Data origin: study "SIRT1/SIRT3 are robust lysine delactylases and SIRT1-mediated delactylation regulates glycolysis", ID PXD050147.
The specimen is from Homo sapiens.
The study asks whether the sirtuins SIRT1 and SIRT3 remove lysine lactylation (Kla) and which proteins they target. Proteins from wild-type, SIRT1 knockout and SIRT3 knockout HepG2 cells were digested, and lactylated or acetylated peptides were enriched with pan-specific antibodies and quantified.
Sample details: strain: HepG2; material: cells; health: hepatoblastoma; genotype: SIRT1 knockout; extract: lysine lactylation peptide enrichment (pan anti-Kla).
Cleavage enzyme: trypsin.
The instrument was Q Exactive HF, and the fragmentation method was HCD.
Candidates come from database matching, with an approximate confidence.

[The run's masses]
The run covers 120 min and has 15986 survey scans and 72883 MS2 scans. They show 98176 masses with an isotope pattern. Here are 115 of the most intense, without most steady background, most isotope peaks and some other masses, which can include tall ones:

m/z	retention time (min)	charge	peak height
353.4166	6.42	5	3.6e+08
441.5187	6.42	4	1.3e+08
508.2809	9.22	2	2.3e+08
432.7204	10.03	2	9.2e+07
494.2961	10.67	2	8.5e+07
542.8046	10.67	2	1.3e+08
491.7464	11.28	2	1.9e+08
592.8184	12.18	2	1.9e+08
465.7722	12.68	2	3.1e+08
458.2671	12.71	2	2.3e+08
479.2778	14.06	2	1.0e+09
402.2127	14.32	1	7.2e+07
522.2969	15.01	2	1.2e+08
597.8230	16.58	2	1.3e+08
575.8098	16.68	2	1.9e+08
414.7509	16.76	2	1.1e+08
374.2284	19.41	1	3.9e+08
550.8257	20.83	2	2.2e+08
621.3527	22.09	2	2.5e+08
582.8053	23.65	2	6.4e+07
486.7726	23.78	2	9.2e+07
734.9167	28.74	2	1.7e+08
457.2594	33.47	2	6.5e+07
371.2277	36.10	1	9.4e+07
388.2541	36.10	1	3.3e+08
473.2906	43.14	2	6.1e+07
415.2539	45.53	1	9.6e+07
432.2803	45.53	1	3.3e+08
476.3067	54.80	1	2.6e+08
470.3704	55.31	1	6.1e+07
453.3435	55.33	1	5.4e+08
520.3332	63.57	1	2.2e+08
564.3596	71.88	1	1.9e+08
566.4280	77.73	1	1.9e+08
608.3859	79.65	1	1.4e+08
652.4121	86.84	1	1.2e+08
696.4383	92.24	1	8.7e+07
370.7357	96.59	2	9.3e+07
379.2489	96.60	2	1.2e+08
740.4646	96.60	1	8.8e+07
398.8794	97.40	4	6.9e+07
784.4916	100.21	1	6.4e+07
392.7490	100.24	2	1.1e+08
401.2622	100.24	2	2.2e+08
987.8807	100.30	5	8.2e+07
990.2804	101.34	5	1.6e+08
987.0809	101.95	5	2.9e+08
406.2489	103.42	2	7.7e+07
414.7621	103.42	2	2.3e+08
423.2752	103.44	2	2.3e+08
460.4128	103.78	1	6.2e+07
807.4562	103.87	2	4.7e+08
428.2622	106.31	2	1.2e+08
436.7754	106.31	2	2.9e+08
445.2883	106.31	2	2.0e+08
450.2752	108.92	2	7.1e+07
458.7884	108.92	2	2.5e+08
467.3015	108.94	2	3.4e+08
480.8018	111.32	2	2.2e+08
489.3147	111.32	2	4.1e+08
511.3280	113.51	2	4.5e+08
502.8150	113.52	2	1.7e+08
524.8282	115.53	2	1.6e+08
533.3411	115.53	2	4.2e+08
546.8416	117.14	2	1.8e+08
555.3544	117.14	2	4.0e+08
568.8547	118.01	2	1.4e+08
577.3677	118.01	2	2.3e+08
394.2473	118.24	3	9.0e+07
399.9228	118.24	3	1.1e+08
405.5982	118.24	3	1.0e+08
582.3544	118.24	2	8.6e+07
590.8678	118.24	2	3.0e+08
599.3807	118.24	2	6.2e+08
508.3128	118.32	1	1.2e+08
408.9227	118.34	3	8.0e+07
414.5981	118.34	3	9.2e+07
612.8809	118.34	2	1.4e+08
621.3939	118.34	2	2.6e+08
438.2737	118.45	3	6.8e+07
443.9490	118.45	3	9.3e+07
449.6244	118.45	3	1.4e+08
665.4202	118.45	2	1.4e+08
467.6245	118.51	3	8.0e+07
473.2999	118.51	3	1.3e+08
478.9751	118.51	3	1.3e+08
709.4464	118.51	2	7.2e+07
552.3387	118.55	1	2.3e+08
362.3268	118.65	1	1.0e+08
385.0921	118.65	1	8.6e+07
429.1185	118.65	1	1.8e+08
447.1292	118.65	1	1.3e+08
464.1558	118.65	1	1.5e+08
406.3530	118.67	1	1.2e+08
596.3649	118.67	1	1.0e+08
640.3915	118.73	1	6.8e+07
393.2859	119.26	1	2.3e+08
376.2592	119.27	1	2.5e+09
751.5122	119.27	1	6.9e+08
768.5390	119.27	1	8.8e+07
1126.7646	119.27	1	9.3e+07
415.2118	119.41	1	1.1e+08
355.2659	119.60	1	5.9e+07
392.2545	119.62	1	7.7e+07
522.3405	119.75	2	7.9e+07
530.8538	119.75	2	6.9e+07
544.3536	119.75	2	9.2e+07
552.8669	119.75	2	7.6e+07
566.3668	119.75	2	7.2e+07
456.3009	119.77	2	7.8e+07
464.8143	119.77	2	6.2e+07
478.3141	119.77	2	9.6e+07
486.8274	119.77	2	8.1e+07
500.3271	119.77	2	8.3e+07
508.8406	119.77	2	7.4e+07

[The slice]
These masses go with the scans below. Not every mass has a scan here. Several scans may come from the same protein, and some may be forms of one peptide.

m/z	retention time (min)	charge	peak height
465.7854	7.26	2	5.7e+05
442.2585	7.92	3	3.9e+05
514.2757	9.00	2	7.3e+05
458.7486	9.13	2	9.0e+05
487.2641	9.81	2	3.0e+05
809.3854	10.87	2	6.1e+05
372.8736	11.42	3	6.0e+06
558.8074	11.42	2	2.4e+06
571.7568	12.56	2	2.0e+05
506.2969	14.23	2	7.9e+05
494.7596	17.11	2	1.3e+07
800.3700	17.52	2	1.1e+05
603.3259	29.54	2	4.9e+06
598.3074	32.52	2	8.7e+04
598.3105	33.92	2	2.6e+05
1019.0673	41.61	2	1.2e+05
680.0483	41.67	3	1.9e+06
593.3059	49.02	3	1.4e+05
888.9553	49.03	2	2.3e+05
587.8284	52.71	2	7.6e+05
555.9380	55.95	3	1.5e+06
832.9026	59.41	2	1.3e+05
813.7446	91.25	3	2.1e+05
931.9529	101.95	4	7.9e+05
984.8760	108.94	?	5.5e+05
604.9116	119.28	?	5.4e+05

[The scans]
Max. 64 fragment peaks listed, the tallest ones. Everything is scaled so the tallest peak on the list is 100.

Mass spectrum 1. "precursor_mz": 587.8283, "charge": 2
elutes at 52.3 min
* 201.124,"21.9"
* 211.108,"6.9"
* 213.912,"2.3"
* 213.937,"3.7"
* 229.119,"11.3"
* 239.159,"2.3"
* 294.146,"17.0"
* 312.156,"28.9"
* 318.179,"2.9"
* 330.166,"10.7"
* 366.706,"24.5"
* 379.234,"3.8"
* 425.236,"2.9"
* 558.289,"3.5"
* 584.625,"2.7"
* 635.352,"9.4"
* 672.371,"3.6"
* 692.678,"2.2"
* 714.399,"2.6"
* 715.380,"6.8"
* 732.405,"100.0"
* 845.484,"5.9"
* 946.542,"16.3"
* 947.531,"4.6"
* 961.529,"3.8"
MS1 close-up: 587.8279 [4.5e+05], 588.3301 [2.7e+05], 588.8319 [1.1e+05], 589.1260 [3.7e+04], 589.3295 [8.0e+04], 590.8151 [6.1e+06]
Explained peaks:
y4	635.352
y4 2+	318.179
y5	732.405
y5 2+	366.706
y6	845.484
y7	946.542
b2	229.119
b3	330.166
y5-NH3	715.380
b2-H2O	211.108
b3-H2O	312.156
b4-H2O	425.236
a2	201.124
PPK(+72.02)Y internal	558.289
Hits:
1. EVTIPPK(+72.02)YR, probability 75%
2. another sequence or form, probability 25%
Protein: Calpastatin (CAST, P20810), if the peptide is right

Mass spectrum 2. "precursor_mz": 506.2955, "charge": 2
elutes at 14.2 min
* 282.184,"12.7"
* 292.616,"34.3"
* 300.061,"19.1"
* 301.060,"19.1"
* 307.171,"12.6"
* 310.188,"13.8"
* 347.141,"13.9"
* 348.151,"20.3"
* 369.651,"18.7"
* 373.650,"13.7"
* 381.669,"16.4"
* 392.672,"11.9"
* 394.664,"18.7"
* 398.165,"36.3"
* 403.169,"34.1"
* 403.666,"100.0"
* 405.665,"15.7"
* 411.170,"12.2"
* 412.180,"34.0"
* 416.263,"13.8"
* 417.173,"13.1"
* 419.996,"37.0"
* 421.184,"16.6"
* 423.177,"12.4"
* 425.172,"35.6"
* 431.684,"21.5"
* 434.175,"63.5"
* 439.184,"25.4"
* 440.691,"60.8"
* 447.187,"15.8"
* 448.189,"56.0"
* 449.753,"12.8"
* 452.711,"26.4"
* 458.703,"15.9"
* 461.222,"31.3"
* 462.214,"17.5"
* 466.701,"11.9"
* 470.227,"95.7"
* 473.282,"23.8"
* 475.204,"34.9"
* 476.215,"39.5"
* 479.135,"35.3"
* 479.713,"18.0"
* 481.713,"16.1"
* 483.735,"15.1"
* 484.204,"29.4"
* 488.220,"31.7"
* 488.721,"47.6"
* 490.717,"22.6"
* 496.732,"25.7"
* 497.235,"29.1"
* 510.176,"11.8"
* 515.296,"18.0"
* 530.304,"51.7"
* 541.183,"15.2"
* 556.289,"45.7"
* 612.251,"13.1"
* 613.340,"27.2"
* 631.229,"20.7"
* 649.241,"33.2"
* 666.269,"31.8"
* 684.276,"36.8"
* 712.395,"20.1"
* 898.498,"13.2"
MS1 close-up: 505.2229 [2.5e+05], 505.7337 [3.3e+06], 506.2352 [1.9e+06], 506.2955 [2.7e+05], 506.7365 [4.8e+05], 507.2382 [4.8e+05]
Explained peaks: no assignments
Hits: unidentified

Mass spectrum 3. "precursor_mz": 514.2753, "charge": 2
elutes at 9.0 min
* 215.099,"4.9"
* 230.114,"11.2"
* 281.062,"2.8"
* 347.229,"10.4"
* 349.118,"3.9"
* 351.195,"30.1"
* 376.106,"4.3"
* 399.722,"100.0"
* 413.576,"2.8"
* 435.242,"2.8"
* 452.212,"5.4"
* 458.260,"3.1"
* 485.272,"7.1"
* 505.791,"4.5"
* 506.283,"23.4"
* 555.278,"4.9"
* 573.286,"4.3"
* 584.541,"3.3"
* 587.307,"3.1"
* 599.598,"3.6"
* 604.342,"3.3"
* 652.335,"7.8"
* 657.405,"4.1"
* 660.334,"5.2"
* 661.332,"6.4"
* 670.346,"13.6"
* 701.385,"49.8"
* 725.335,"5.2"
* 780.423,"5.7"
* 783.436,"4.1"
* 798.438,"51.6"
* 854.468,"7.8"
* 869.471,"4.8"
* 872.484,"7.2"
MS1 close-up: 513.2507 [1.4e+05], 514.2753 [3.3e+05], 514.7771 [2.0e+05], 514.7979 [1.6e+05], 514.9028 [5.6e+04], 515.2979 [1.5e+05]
Explained peaks:
y2	347.229
y5	701.385
y5 2+	351.195
y6	798.438
y6 2+	399.722
y7	869.471
y7 2+	435.242
b3	230.114
y3-H2O	458.260
y4-NH3	587.307
y6-H2O	780.423
PPQE internal	452.212
PQEK(+72.02) internal	555.278
PPQEK(+72.02) internal	652.335
Hits:
1. SAAPPQEK(+72.02)K, probability 80%
2. SAAPPQEKK(+72.02), probability 5%
Same sequence; the site is what is uncertain.
Protein: Calpastatin (CAST, P20810)

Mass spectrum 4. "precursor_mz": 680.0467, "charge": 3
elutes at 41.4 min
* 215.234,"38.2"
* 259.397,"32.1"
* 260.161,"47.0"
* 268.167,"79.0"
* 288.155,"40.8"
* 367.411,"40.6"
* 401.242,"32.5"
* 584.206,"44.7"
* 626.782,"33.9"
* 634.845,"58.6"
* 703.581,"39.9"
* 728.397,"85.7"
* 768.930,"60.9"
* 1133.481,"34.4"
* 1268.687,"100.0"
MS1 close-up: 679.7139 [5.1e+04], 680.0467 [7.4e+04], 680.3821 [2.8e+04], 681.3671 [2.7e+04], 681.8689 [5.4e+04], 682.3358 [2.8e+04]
Explained peaks:
y7	728.397
y12	1268.687
y12 2+	634.845
b2	288.155
b3	401.242
a2	260.161
PAV internal	268.167
Hits:
1. K(+72.02)SLTPAVPVESKPDKPSGK picked at isotope +1, probability 40%
2. another sequence or form, probability 60%
Protein: Calpastatin (CAST, P20810), if the peptide is right

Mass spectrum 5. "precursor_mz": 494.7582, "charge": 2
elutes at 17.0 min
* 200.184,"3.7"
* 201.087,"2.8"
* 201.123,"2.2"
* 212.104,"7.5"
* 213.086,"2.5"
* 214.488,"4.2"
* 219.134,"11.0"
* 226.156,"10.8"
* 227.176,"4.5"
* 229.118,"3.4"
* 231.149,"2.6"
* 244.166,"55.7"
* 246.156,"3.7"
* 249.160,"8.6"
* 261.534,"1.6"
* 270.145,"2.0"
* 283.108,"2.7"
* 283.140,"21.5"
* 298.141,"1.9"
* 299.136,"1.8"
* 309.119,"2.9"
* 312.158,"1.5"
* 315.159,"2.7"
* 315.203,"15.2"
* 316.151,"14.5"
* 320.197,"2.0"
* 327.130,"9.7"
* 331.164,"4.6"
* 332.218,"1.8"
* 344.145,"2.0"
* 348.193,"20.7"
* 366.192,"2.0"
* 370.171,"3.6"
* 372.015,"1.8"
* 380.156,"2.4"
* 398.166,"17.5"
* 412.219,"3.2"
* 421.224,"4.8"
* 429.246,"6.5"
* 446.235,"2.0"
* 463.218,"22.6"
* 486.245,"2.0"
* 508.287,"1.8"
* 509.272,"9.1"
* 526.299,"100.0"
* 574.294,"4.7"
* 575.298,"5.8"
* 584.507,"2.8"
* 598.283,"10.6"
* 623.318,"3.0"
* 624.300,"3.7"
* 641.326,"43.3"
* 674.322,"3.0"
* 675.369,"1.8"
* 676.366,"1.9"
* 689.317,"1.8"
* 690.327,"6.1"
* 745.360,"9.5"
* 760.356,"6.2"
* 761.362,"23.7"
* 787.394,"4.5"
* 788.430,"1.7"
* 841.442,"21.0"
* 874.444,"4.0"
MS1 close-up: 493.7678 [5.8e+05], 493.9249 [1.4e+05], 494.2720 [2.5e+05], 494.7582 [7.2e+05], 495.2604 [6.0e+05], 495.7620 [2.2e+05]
Explained peaks:
y2	244.166
y3	315.203
y4	429.246
y5	526.299
y6	641.326
y7	841.442
y7 2+	421.224
b2	348.193
b3	463.218
b5	674.322
b6	745.360
y2-H2O	226.156
y4-NH3	412.219
y5-NH3	509.272
y6-H2O	623.318
y6-NH3	624.300
y6-H2O 2+	312.158
b2-NH3	331.164
a2	320.197
precursor-NH3 2+	486.245
PN internal	212.104
DP internal	213.086
PNA internal	283.140
K(+72.02)D internal	316.151
DPN internal	327.130
DPNA internal	398.166
Hits:
1. FK(+72.02)DPNAPK, probability 75%
2. another sequence or form, probability 25%
Protein: High mobility group protein B1 (HMGB1, P09429) (or a close relative), if the peptide is right

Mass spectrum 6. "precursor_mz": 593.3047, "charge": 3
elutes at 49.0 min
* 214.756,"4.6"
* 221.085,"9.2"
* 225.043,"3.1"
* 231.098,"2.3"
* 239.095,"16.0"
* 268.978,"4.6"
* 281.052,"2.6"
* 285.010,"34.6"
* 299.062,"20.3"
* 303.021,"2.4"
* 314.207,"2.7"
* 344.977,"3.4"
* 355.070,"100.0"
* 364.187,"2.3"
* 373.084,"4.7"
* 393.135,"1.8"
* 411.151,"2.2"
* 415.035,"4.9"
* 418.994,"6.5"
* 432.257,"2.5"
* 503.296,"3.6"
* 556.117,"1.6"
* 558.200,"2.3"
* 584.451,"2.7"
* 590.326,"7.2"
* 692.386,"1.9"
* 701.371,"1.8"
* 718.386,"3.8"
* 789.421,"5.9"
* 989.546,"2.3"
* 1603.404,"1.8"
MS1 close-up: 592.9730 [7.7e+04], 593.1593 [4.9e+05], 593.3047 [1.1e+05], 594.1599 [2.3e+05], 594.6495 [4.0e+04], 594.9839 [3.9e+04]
Explained peaks:
y4	432.257
y5	503.296
y6	590.326
y7	718.386
y8	789.421
y9	989.546
b5-H2O	558.200
a2	231.098
Hits:
1. EESTEVLK(+72.02)AQSAGTVR picked at isotope +1, probability 40%
2. another sequence or form, probability 60%
Protein: Calpastatin (CAST, P20810), if the peptide is right

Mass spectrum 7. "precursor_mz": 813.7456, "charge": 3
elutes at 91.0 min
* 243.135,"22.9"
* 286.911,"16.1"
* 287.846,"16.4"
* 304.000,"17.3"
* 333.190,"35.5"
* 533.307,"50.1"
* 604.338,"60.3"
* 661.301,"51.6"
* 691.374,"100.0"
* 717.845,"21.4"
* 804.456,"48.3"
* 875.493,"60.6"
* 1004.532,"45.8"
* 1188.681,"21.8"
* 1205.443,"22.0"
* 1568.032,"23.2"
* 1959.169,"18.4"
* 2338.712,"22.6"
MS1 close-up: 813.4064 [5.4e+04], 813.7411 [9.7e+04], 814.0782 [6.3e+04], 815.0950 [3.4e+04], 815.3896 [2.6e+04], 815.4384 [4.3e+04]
Explained peaks:
y3	333.190
y5	533.307
y6	604.338
y7	691.374
y8	804.456
y9	875.493
y10	1004.532
y12	1188.681
b11 2+	661.301
b12 2+	717.845
LE internal	243.135
Hits:
1. KVEK(+72.02)DTM(+15.99)SDQALEALSASLGTR picked at isotope +1, probability 20%
2. K(+72.02)VEKDTM(+15.99)SDQALEALSASLGTR picked at isotope +1, probability 20%
3. another sequence or form, probability 60%
Same sequence; the site is what is uncertain.
Protein: Calpastatin (CAST, P20810), if the peptide is right

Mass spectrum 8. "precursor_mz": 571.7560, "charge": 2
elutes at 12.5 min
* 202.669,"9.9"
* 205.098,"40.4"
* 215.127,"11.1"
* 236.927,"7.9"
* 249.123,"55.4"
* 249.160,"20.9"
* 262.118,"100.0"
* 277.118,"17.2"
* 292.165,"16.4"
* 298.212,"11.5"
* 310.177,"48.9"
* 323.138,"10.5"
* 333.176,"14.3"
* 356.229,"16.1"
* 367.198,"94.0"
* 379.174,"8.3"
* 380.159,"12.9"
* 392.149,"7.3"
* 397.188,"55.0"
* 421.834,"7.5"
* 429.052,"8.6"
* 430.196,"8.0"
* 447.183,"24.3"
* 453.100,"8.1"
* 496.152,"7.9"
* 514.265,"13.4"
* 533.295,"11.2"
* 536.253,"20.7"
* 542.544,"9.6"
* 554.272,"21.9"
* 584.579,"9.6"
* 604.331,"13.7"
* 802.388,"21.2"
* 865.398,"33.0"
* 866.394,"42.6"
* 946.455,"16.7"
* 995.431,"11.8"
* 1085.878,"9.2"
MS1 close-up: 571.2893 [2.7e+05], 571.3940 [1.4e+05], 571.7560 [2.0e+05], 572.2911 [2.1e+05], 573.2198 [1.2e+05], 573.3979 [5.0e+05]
Explained peaks:
y3	333.176
y4	533.295
y5	604.331
y7	866.394
y8	995.431
b2	277.118
b3	392.149
a2	249.123
Hits:
1. FEDM(+15.99)AK(+72.02)ADK, probability 90%
Protein: High mobility group protein B1 (HMGB1, P09429) (or a close relative)

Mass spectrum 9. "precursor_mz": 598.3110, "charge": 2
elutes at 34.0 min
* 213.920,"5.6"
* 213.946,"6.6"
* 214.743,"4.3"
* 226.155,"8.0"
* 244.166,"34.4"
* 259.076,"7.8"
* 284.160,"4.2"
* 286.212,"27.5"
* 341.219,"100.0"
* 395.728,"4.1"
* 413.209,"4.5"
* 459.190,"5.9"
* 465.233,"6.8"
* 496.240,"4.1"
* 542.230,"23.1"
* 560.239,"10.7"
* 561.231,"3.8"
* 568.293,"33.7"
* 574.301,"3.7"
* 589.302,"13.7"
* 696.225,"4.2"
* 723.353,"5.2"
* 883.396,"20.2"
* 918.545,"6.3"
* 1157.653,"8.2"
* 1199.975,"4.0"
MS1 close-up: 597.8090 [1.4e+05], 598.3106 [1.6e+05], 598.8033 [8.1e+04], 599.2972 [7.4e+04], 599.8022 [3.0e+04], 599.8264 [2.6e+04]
Explained peaks:
y2	244.166
y3	341.219
y7	918.545
y2-H2O	226.155
b2-H2O	259.076
b3-H2O	459.190
b4-H2O	560.239
b4-NH3	561.231
precursor-NH3 2+	589.302
K(+72.02)TY internal	465.233
Hits:
1. EM(+15.99)K(+72.02)TYIPPK picked at isotope +1, probability 40%
2. another sequence or form, probability 60%
Protein: High mobility group protein B1 (HMGB1, P09429) (or a close relative), if the peptide is right

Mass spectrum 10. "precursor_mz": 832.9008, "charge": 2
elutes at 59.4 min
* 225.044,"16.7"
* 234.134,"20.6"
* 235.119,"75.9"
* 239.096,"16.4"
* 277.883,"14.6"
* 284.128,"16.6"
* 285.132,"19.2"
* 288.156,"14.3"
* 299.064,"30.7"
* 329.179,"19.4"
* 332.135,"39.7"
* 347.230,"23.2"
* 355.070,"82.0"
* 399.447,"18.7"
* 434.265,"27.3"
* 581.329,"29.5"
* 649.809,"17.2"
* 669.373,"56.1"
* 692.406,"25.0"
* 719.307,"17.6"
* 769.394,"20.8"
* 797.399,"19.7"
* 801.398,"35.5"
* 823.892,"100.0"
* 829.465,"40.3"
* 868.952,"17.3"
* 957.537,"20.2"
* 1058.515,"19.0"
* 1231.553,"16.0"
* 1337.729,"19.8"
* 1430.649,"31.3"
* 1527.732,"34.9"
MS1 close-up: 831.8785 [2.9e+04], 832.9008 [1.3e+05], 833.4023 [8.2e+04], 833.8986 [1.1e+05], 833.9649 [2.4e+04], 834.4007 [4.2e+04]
Explained peaks:
y2	347.230
y3	434.265
y4	581.329
y6	797.399
y8	1058.515
y13	1527.732
b2	235.119
b3-H2O	332.135
precursor-H2O 2+	823.892
SK(+72.02) internal	288.156
Hits:
1. HPDASVNFSEFSK(+72.02)K, probability 85%
2. another sequence or form, probability 15%
Protein: High mobility group protein B1 (HMGB1, P09429)

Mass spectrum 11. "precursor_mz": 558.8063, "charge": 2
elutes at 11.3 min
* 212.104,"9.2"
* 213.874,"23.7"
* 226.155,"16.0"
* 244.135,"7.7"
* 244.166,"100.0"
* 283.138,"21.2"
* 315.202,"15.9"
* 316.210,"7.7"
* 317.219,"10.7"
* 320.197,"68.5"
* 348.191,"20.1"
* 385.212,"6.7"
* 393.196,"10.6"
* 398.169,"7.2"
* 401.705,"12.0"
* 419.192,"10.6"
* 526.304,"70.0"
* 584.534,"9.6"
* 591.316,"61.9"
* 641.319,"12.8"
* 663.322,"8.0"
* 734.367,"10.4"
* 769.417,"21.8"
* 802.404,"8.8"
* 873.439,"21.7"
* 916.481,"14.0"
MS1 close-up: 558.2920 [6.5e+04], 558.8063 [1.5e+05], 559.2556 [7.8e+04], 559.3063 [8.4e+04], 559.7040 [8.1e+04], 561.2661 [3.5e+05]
Explained peaks:
y2	244.166
y3	315.202
y5	526.304
y6	641.319
y7	769.417
y7 2+	385.212
y8	916.481
b2	348.191
b4	591.316
b6	802.404
b6 2+	401.705
b7	873.439
y2-H2O	226.155
b6-NH3 2+	393.196
a2	320.197
PN internal	212.104
PNA internal	283.138
Hits:
1. K(+72.02)FKDPNAPK, probability 75%
2. another sequence or form, probability 25%
Protein: High mobility group protein B1 (HMGB1, P09429) (or a close relative), if the peptide is right

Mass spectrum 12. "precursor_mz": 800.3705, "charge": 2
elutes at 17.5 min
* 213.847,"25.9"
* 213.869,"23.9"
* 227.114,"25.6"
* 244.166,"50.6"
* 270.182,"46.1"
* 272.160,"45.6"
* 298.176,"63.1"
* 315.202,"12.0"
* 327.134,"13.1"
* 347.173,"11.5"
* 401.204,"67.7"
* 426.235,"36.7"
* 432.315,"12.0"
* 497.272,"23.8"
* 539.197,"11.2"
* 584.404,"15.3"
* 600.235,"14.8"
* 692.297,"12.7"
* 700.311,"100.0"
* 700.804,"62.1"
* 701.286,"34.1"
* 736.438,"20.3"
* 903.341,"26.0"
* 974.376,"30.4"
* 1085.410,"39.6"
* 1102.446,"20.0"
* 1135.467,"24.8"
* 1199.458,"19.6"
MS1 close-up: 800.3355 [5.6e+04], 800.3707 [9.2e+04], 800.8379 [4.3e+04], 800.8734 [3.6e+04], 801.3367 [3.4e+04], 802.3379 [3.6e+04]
Explained peaks:
y2	227.114
y6	600.235
y7	701.286
y9	903.341
y10	974.376
y11	1102.446
y13 2+	700.311
b3	298.176
y11-NH3	1085.410
a3	270.182
PK(+72.02)Q internal	426.235
PK(+72.02)QA internal	497.272
Hits:
1. SLPK(+72.02)QASDTGSNDAH, probability 90%
Protein: Calpastatin (CAST, P20810)

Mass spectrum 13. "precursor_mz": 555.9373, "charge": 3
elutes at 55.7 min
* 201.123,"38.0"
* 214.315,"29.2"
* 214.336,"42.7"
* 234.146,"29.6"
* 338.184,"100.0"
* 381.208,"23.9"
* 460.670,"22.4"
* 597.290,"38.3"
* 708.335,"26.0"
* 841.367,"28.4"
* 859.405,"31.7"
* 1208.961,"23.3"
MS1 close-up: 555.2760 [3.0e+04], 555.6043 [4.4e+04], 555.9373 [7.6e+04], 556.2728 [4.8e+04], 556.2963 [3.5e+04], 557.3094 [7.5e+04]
Explained peaks:
y2	234.146
y5	597.290
b2	338.184
b6	708.335
Hits:
1. K(+72.02)HPDASVNFSEFSK picked at isotope +1, probability 40%
2. another sequence or form, probability 60%
Protein: High mobility group protein B1 (HMGB1, P09429), if the peptide is right

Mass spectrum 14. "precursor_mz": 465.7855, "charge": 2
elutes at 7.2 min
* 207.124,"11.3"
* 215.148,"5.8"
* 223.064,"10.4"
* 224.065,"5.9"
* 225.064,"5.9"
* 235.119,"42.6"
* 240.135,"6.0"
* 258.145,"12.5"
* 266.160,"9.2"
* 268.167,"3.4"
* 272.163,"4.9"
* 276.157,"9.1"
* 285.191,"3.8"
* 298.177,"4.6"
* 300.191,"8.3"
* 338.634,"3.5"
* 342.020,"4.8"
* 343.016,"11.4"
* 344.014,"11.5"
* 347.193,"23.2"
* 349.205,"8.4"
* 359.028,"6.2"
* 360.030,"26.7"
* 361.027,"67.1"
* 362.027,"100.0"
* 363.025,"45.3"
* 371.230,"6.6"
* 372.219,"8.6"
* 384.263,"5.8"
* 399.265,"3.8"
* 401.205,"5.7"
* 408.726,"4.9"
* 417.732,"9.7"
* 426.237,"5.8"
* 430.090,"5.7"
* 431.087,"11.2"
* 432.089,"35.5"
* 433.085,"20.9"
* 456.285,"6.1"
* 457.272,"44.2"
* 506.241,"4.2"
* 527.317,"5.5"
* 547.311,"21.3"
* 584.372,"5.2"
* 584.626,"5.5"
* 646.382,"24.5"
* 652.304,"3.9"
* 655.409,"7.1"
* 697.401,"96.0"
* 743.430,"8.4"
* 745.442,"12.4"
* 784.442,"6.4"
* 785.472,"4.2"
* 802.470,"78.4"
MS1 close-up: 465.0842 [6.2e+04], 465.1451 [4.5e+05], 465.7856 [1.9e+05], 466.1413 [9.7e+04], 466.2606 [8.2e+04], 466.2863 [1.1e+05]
Explained peaks:
y2	276.157
y3	347.193
y4	547.311
y5	646.382
y6	745.442
y7	802.470
b3	285.191
b4	384.263
b5	584.372
b6	655.409
b7	784.442
y2-H2O	258.145
b3-NH3	268.167
precursor-NH3 2+	457.272
VK(+72.02)A internal	371.230
K(+72.02)AE internal	401.205
GVVK(+72.02) internal	456.285
Hits:
1. KGVVK(+72.02)AEK, probability 75%
2. another sequence or form, probability 25%
Protein: High mobility group protein B1 (HMGB1, P09429) (or a close relative), if the peptide is right

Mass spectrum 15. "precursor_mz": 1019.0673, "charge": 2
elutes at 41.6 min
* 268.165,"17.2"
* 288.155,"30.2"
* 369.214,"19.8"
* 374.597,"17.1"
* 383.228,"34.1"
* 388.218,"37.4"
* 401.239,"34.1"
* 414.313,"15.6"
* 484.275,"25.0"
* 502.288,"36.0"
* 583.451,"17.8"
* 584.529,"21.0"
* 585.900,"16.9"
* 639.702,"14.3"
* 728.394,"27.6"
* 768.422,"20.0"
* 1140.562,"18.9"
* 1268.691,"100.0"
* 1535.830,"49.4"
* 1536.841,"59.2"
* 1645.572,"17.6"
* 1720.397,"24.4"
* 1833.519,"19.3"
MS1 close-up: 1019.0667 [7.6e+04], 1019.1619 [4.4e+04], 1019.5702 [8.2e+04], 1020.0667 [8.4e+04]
Explained peaks:
y4	388.218
y7	728.394
y12	1268.691
y15	1535.830
y15 2+	768.422
b2	288.155
b3	401.239
b4	502.288
b3-H2O	383.228
b4-H2O	484.275
PAV internal	268.165
TPAV internal	369.214
y15 13C	1536.841
Hits:
1. K(+72.02)SLTPAVPVESKPDKPSGK, probability 40%
2. another sequence or form, probability 60%
Protein: Calpastatin (CAST, P20810), if the peptide is right

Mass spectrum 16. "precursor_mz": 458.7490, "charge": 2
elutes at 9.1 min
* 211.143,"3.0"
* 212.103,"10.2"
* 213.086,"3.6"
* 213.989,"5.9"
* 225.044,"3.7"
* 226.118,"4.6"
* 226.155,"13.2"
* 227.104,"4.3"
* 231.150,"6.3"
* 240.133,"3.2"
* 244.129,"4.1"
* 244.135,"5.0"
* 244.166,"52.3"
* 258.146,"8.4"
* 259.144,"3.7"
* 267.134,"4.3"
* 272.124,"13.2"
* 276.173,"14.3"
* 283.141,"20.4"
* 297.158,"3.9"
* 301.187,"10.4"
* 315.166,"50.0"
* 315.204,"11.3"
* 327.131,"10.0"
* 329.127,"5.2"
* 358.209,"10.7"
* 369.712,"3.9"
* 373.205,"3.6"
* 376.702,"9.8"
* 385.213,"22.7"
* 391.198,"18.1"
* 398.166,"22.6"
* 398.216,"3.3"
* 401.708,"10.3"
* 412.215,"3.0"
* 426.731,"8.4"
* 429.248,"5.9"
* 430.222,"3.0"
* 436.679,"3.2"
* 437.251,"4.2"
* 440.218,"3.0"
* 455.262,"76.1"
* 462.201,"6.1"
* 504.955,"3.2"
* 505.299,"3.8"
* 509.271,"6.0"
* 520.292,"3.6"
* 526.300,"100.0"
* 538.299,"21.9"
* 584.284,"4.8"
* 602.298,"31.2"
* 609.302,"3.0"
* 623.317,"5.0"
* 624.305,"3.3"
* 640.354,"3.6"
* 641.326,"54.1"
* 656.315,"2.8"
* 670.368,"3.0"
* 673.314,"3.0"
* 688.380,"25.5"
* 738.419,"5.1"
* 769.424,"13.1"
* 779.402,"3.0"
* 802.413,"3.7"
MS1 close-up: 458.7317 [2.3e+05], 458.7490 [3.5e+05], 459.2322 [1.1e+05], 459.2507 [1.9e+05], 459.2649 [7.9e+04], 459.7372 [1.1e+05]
Explained peaks:
y2	244.166
y3	315.204
y4	429.248
y5	526.300
y6	641.326
y7	769.424
y7 2+	385.213
b2	276.173
b3	391.198
b5	602.298
y2-H2O	226.155
y4-NH3	412.215
y5-NH3	509.271
y6-H2O	623.317
y6-NH3	624.305
y7-NH3 2+	376.702
b2-NH3	259.144
b5-H2O	584.284
b6-NH3	656.315
PN internal	212.103
DP internal	213.086
KD internal	244.129
PNA internal	283.141
DPN internal	327.131
DPNA internal	398.166
Hits:
1. FKDPNAPK, probability 99%
Protein: High mobility group protein B1 (HMGB1, P09429) (or a close relative)

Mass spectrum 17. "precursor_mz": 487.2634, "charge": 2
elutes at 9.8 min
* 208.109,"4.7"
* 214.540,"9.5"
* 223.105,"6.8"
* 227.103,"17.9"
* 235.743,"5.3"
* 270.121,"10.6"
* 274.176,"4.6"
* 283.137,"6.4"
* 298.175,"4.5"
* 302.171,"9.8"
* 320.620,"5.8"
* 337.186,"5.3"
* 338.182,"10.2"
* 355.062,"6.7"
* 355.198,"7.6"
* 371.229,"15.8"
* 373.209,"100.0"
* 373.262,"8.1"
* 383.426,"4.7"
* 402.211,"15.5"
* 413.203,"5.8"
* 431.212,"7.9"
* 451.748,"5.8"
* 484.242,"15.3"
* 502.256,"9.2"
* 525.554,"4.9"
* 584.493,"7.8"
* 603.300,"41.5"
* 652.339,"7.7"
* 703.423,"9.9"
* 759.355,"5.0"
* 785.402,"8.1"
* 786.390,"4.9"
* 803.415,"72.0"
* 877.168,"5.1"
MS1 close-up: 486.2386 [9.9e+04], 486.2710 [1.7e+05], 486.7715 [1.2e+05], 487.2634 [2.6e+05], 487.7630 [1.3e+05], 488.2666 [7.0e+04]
Explained peaks:
y3	373.209
y4	502.256
y5	603.300
y6	803.415
y6 2+	402.211
y7 2+	451.748
b3	371.229
y3-H2O	355.198
y4-H2O	484.242
y6-H2O	785.402
y6-NH3	786.390
EP internal	227.103
K(+72.02)T-CO internal	274.176
K(+72.02)T internal	302.171
K(+72.02)TE-H2O internal	413.203
K(+72.02)TE internal	431.212
Hits:
1. AVK(+72.02)TEPEK, probability 90%
Protein: Calpastatin (CAST, P20810)

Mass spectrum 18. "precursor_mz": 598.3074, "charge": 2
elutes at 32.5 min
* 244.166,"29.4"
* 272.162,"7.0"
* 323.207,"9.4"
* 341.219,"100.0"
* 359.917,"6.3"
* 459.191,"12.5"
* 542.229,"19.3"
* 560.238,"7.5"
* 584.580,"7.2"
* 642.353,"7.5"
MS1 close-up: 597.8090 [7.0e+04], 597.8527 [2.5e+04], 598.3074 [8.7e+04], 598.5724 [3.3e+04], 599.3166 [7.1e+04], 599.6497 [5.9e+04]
Explained peaks:
y2	244.166
y3	341.219
y3-H2O	323.207
b3-H2O	459.191
b4-H2O	560.238
Hits:
1. EM(+15.99)K(+72.02)TYIPPK picked at isotope +1, probability 35%
2. another sequence or form, probability 65%
Protein: High mobility group protein B1 (HMGB1, P09429) (or a close relative), if the peptide is right

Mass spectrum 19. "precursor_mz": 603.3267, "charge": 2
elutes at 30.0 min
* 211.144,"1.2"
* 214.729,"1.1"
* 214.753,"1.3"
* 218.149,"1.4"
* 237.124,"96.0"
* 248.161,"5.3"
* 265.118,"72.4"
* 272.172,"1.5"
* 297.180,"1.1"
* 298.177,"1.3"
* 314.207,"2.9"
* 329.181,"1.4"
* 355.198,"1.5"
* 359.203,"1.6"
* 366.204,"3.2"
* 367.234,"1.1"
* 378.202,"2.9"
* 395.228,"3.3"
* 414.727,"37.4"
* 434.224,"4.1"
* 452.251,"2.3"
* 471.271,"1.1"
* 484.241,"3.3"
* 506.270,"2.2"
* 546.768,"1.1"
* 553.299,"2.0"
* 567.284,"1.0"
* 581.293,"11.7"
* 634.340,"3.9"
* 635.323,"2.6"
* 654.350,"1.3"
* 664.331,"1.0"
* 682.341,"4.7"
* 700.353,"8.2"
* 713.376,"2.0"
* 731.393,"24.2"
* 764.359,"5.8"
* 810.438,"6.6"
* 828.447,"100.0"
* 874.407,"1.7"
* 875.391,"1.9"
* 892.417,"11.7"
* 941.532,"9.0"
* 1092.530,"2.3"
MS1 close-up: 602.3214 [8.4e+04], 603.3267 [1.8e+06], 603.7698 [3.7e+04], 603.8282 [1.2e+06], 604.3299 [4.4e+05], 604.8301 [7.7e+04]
Explained peaks:
y2	248.161
y4	434.224
y5	634.340
y6	731.393
y6 2+	366.204
y7	828.447
y7 2+	414.727
y8	941.532
y8 2+	471.271
b2	265.118
b3	378.202
y7-H2O	810.438
a2	237.124
IP internal	211.144
PK(+72.02) internal	298.177
PK(+72.02)G internal	355.198
PPK(+72.02) internal	395.228
PPK(+72.02)G internal	452.251
PK(+72.02)GE internal	484.241
PPK(+72.02)GE internal	581.293
PPK(+72.02)GET internal	682.341
Hits:
1. TYIPPK(+72.02)GETK, probability 75%
2. another sequence or form, probability 25%
Protein: High mobility group protein B1 (HMGB1, P09429) (or a close relative), if the peptide is right

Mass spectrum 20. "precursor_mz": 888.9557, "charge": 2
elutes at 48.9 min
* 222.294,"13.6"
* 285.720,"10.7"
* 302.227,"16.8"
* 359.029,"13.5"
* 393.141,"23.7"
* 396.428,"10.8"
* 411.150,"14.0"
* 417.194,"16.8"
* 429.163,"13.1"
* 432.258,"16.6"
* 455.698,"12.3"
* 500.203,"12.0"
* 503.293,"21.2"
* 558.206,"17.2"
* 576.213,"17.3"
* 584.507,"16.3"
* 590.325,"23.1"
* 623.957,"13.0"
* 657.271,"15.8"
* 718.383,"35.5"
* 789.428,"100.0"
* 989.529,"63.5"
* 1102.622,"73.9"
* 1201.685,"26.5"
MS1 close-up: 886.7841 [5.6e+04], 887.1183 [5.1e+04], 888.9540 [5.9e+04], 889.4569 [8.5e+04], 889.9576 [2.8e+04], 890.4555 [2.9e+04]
Explained peaks:
y4	432.258
y5	503.293
y6	590.325
y7	718.383
y8	789.428
y9	989.529
y10	1102.622
y11	1201.685
b5	576.213
b4-H2O	429.163
b5-H2O	558.206
b6-H2O	657.271
STEV internal	417.194
Hits:
1. EESTEVLK(+72.02)AQSAGTVR, probability 75%
2. another sequence or form, probability 25%
Protein: Calpastatin (CAST, P20810), if the peptide is right

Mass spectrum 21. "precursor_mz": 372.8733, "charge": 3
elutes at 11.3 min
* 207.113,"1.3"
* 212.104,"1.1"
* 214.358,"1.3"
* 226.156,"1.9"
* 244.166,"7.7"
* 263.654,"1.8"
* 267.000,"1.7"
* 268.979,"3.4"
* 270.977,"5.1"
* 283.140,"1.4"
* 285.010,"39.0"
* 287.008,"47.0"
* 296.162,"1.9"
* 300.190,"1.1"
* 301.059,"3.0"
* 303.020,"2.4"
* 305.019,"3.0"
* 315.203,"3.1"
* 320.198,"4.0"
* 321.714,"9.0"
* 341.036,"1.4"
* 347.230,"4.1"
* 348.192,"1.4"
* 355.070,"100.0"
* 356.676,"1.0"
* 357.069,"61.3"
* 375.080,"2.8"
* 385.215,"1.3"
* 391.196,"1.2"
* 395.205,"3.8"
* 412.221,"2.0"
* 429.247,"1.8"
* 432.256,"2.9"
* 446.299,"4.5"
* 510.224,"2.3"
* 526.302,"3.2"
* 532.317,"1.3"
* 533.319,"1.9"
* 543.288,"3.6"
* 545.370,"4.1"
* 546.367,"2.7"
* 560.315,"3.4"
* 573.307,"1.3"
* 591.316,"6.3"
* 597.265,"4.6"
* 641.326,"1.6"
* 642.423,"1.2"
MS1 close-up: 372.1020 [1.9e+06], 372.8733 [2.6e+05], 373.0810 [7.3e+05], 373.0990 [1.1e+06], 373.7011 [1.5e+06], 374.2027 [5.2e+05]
Explained peaks:
y2	244.166
y3	315.203
y4	429.247
y5	526.302
y5 2+	263.654
y6	641.326
y7 2+	385.215
b2	348.192
b4	591.316
b4 2+	296.162
y2-H2O	226.156
y4-NH3	412.221
b4-H2O	573.307
a2	320.198
Hits:
1. K(+72.02)FKDPNAPK, probability 40%
2. another sequence or form, probability 60%
Protein: High mobility group protein B1 (HMGB1, P09429) (or a close relative), if the peptide is right

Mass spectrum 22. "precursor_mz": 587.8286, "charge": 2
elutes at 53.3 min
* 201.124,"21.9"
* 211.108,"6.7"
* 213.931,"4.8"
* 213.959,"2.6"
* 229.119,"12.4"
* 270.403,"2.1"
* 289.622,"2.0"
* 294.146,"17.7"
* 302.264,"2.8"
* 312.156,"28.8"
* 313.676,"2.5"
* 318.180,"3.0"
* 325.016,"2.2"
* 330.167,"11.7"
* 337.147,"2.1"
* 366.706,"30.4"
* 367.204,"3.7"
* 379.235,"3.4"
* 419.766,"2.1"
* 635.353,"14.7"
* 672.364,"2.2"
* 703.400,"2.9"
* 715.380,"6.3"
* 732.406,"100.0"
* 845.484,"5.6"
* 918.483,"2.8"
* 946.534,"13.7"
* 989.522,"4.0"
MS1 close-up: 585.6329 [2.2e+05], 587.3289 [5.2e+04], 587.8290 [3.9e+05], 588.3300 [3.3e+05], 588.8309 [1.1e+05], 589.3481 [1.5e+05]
Explained peaks:
y4	635.353
y4 2+	318.180
y5	732.406
y5 2+	366.706
y6	845.484
y7	946.534
b2	229.119
b3	330.167
y5-NH3	715.380
b2-H2O	211.108
b3-H2O	312.156
a2	201.124
Hits:
1. EVTIPPK(+72.02)YR, probability 75%
2. another sequence or form, probability 25%
Protein: Calpastatin (CAST, P20810), if the peptide is right

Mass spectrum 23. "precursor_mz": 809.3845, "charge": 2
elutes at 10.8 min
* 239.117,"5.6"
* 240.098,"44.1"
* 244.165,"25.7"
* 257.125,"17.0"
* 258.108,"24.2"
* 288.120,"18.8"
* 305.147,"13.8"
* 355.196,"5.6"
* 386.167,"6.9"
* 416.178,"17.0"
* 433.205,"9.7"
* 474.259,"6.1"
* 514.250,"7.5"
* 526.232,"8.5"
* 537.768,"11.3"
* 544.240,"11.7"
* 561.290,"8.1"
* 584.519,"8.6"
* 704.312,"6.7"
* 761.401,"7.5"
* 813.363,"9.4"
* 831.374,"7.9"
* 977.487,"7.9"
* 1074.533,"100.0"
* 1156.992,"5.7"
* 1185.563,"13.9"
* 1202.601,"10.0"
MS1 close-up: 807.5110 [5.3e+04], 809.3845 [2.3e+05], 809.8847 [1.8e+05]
Explained peaks:
y2	244.165
y4	474.259
y5	561.290
y6	761.401
y8	977.487
y9	1074.533
y9 2+	537.768
y10	1202.601
b3	288.120
b4	416.178
b5	544.240
y3-H2O	355.196
y10-NH3	1185.563
b5-H2O	526.232
EQ-H2O internal	240.098
QQ internal	257.125
EQ internal	258.108
EQQ internal	386.167
PSEK(+72.02) internal	514.250
Hits:
1. SAEQQPSEK(+72.02)STEPK, probability 75%
2. another sequence or form, probability 25%
Protein: Calpastatin (CAST, P20810), if the peptide is right

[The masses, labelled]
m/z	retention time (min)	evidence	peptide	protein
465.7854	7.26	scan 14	KGVVK(+72.02)AEK (uncertain)	HMGB1 (or a close relative), if the peptide is right
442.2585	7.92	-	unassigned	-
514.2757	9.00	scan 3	SAAPPQEK(+72.02)K (site uncertain)	CAST
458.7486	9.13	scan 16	FKDPNAPK	HMGB1 (or a close relative)
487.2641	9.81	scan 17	AVK(+72.02)TEPEK	CAST
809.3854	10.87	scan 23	SAEQQPSEK(+72.02)STEPK (uncertain)	CAST, if the peptide is right
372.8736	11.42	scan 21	K(+72.02)FKDPNAPK (only a guess)	HMGB1 (or a close relative), if the peptide is right
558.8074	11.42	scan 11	K(+72.02)FKDPNAPK (uncertain)	HMGB1 (or a close relative), if the peptide is right
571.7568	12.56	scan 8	FEDM(+15.99)AK(+72.02)ADK	HMGB1 (or a close relative)
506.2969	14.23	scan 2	unassigned	-
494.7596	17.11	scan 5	FK(+72.02)DPNAPK (uncertain)	HMGB1 (or a close relative), if the peptide is right
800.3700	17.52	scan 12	SLPK(+72.02)QASDTGSNDAH	CAST
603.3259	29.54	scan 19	TYIPPK(+72.02)GETK (uncertain)	HMGB1 (or a close relative), if the peptide is right
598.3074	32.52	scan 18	EM(+15.99)K(+72.02)TYIPPK picked at isotope +1 (only a guess)	HMGB1 (or a close relative), if the peptide is right
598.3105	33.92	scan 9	EM(+15.99)K(+72.02)TYIPPK picked at isotope +1 (only a guess)	HMGB1 (or a close relative), if the peptide is right
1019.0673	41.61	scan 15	K(+72.02)SLTPAVPVESKPDKPSGK (only a guess)	CAST, if the peptide is right
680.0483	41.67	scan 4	K(+72.02)SLTPAVPVESKPDKPSGK picked at isotope +1 (only a guess)	CAST, if the peptide is right
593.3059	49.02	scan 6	EESTEVLK(+72.02)AQSAGTVR picked at isotope +1 (only a guess)	CAST, if the peptide is right
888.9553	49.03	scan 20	EESTEVLK(+72.02)AQSAGTVR (uncertain)	CAST, if the peptide is right
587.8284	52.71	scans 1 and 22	EVTIPPK(+72.02)YR (uncertain)	CAST, if the peptide is right
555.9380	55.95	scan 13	K(+72.02)HPDASVNFSEFSK picked at isotope +1 (only a guess)	HMGB1, if the peptide is right
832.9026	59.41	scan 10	HPDASVNFSEFSK(+72.02)K	HMGB1
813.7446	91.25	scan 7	KVEK(+72.02)DTM(+15.99)SDQALEALSASLGTR picked at isotope +1 (only a guess)	CAST, if the peptide is right
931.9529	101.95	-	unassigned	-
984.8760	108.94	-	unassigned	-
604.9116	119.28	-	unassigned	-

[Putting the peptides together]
- Scans 3, 12 and 17: 3 peptides of Calpastatin (CAST, P20810). These scans cover residues 30-37, 65-79 and 270-278 of its 708 residues. Scans 1, 4, 6, 7, 15, 20, 22 and 23 may belong here too.
- Scans 8, 10 and 16: 3 peptides of High mobility group protein B1 (HMGB1, P09429). These scans cover residues 31-44, 60-68 and 89-96 of its 215 residues. 2 of the peptides could also come from a close relative. Scans 5, 9, 11, 13, 14, 18, 19 and 21 may belong here too.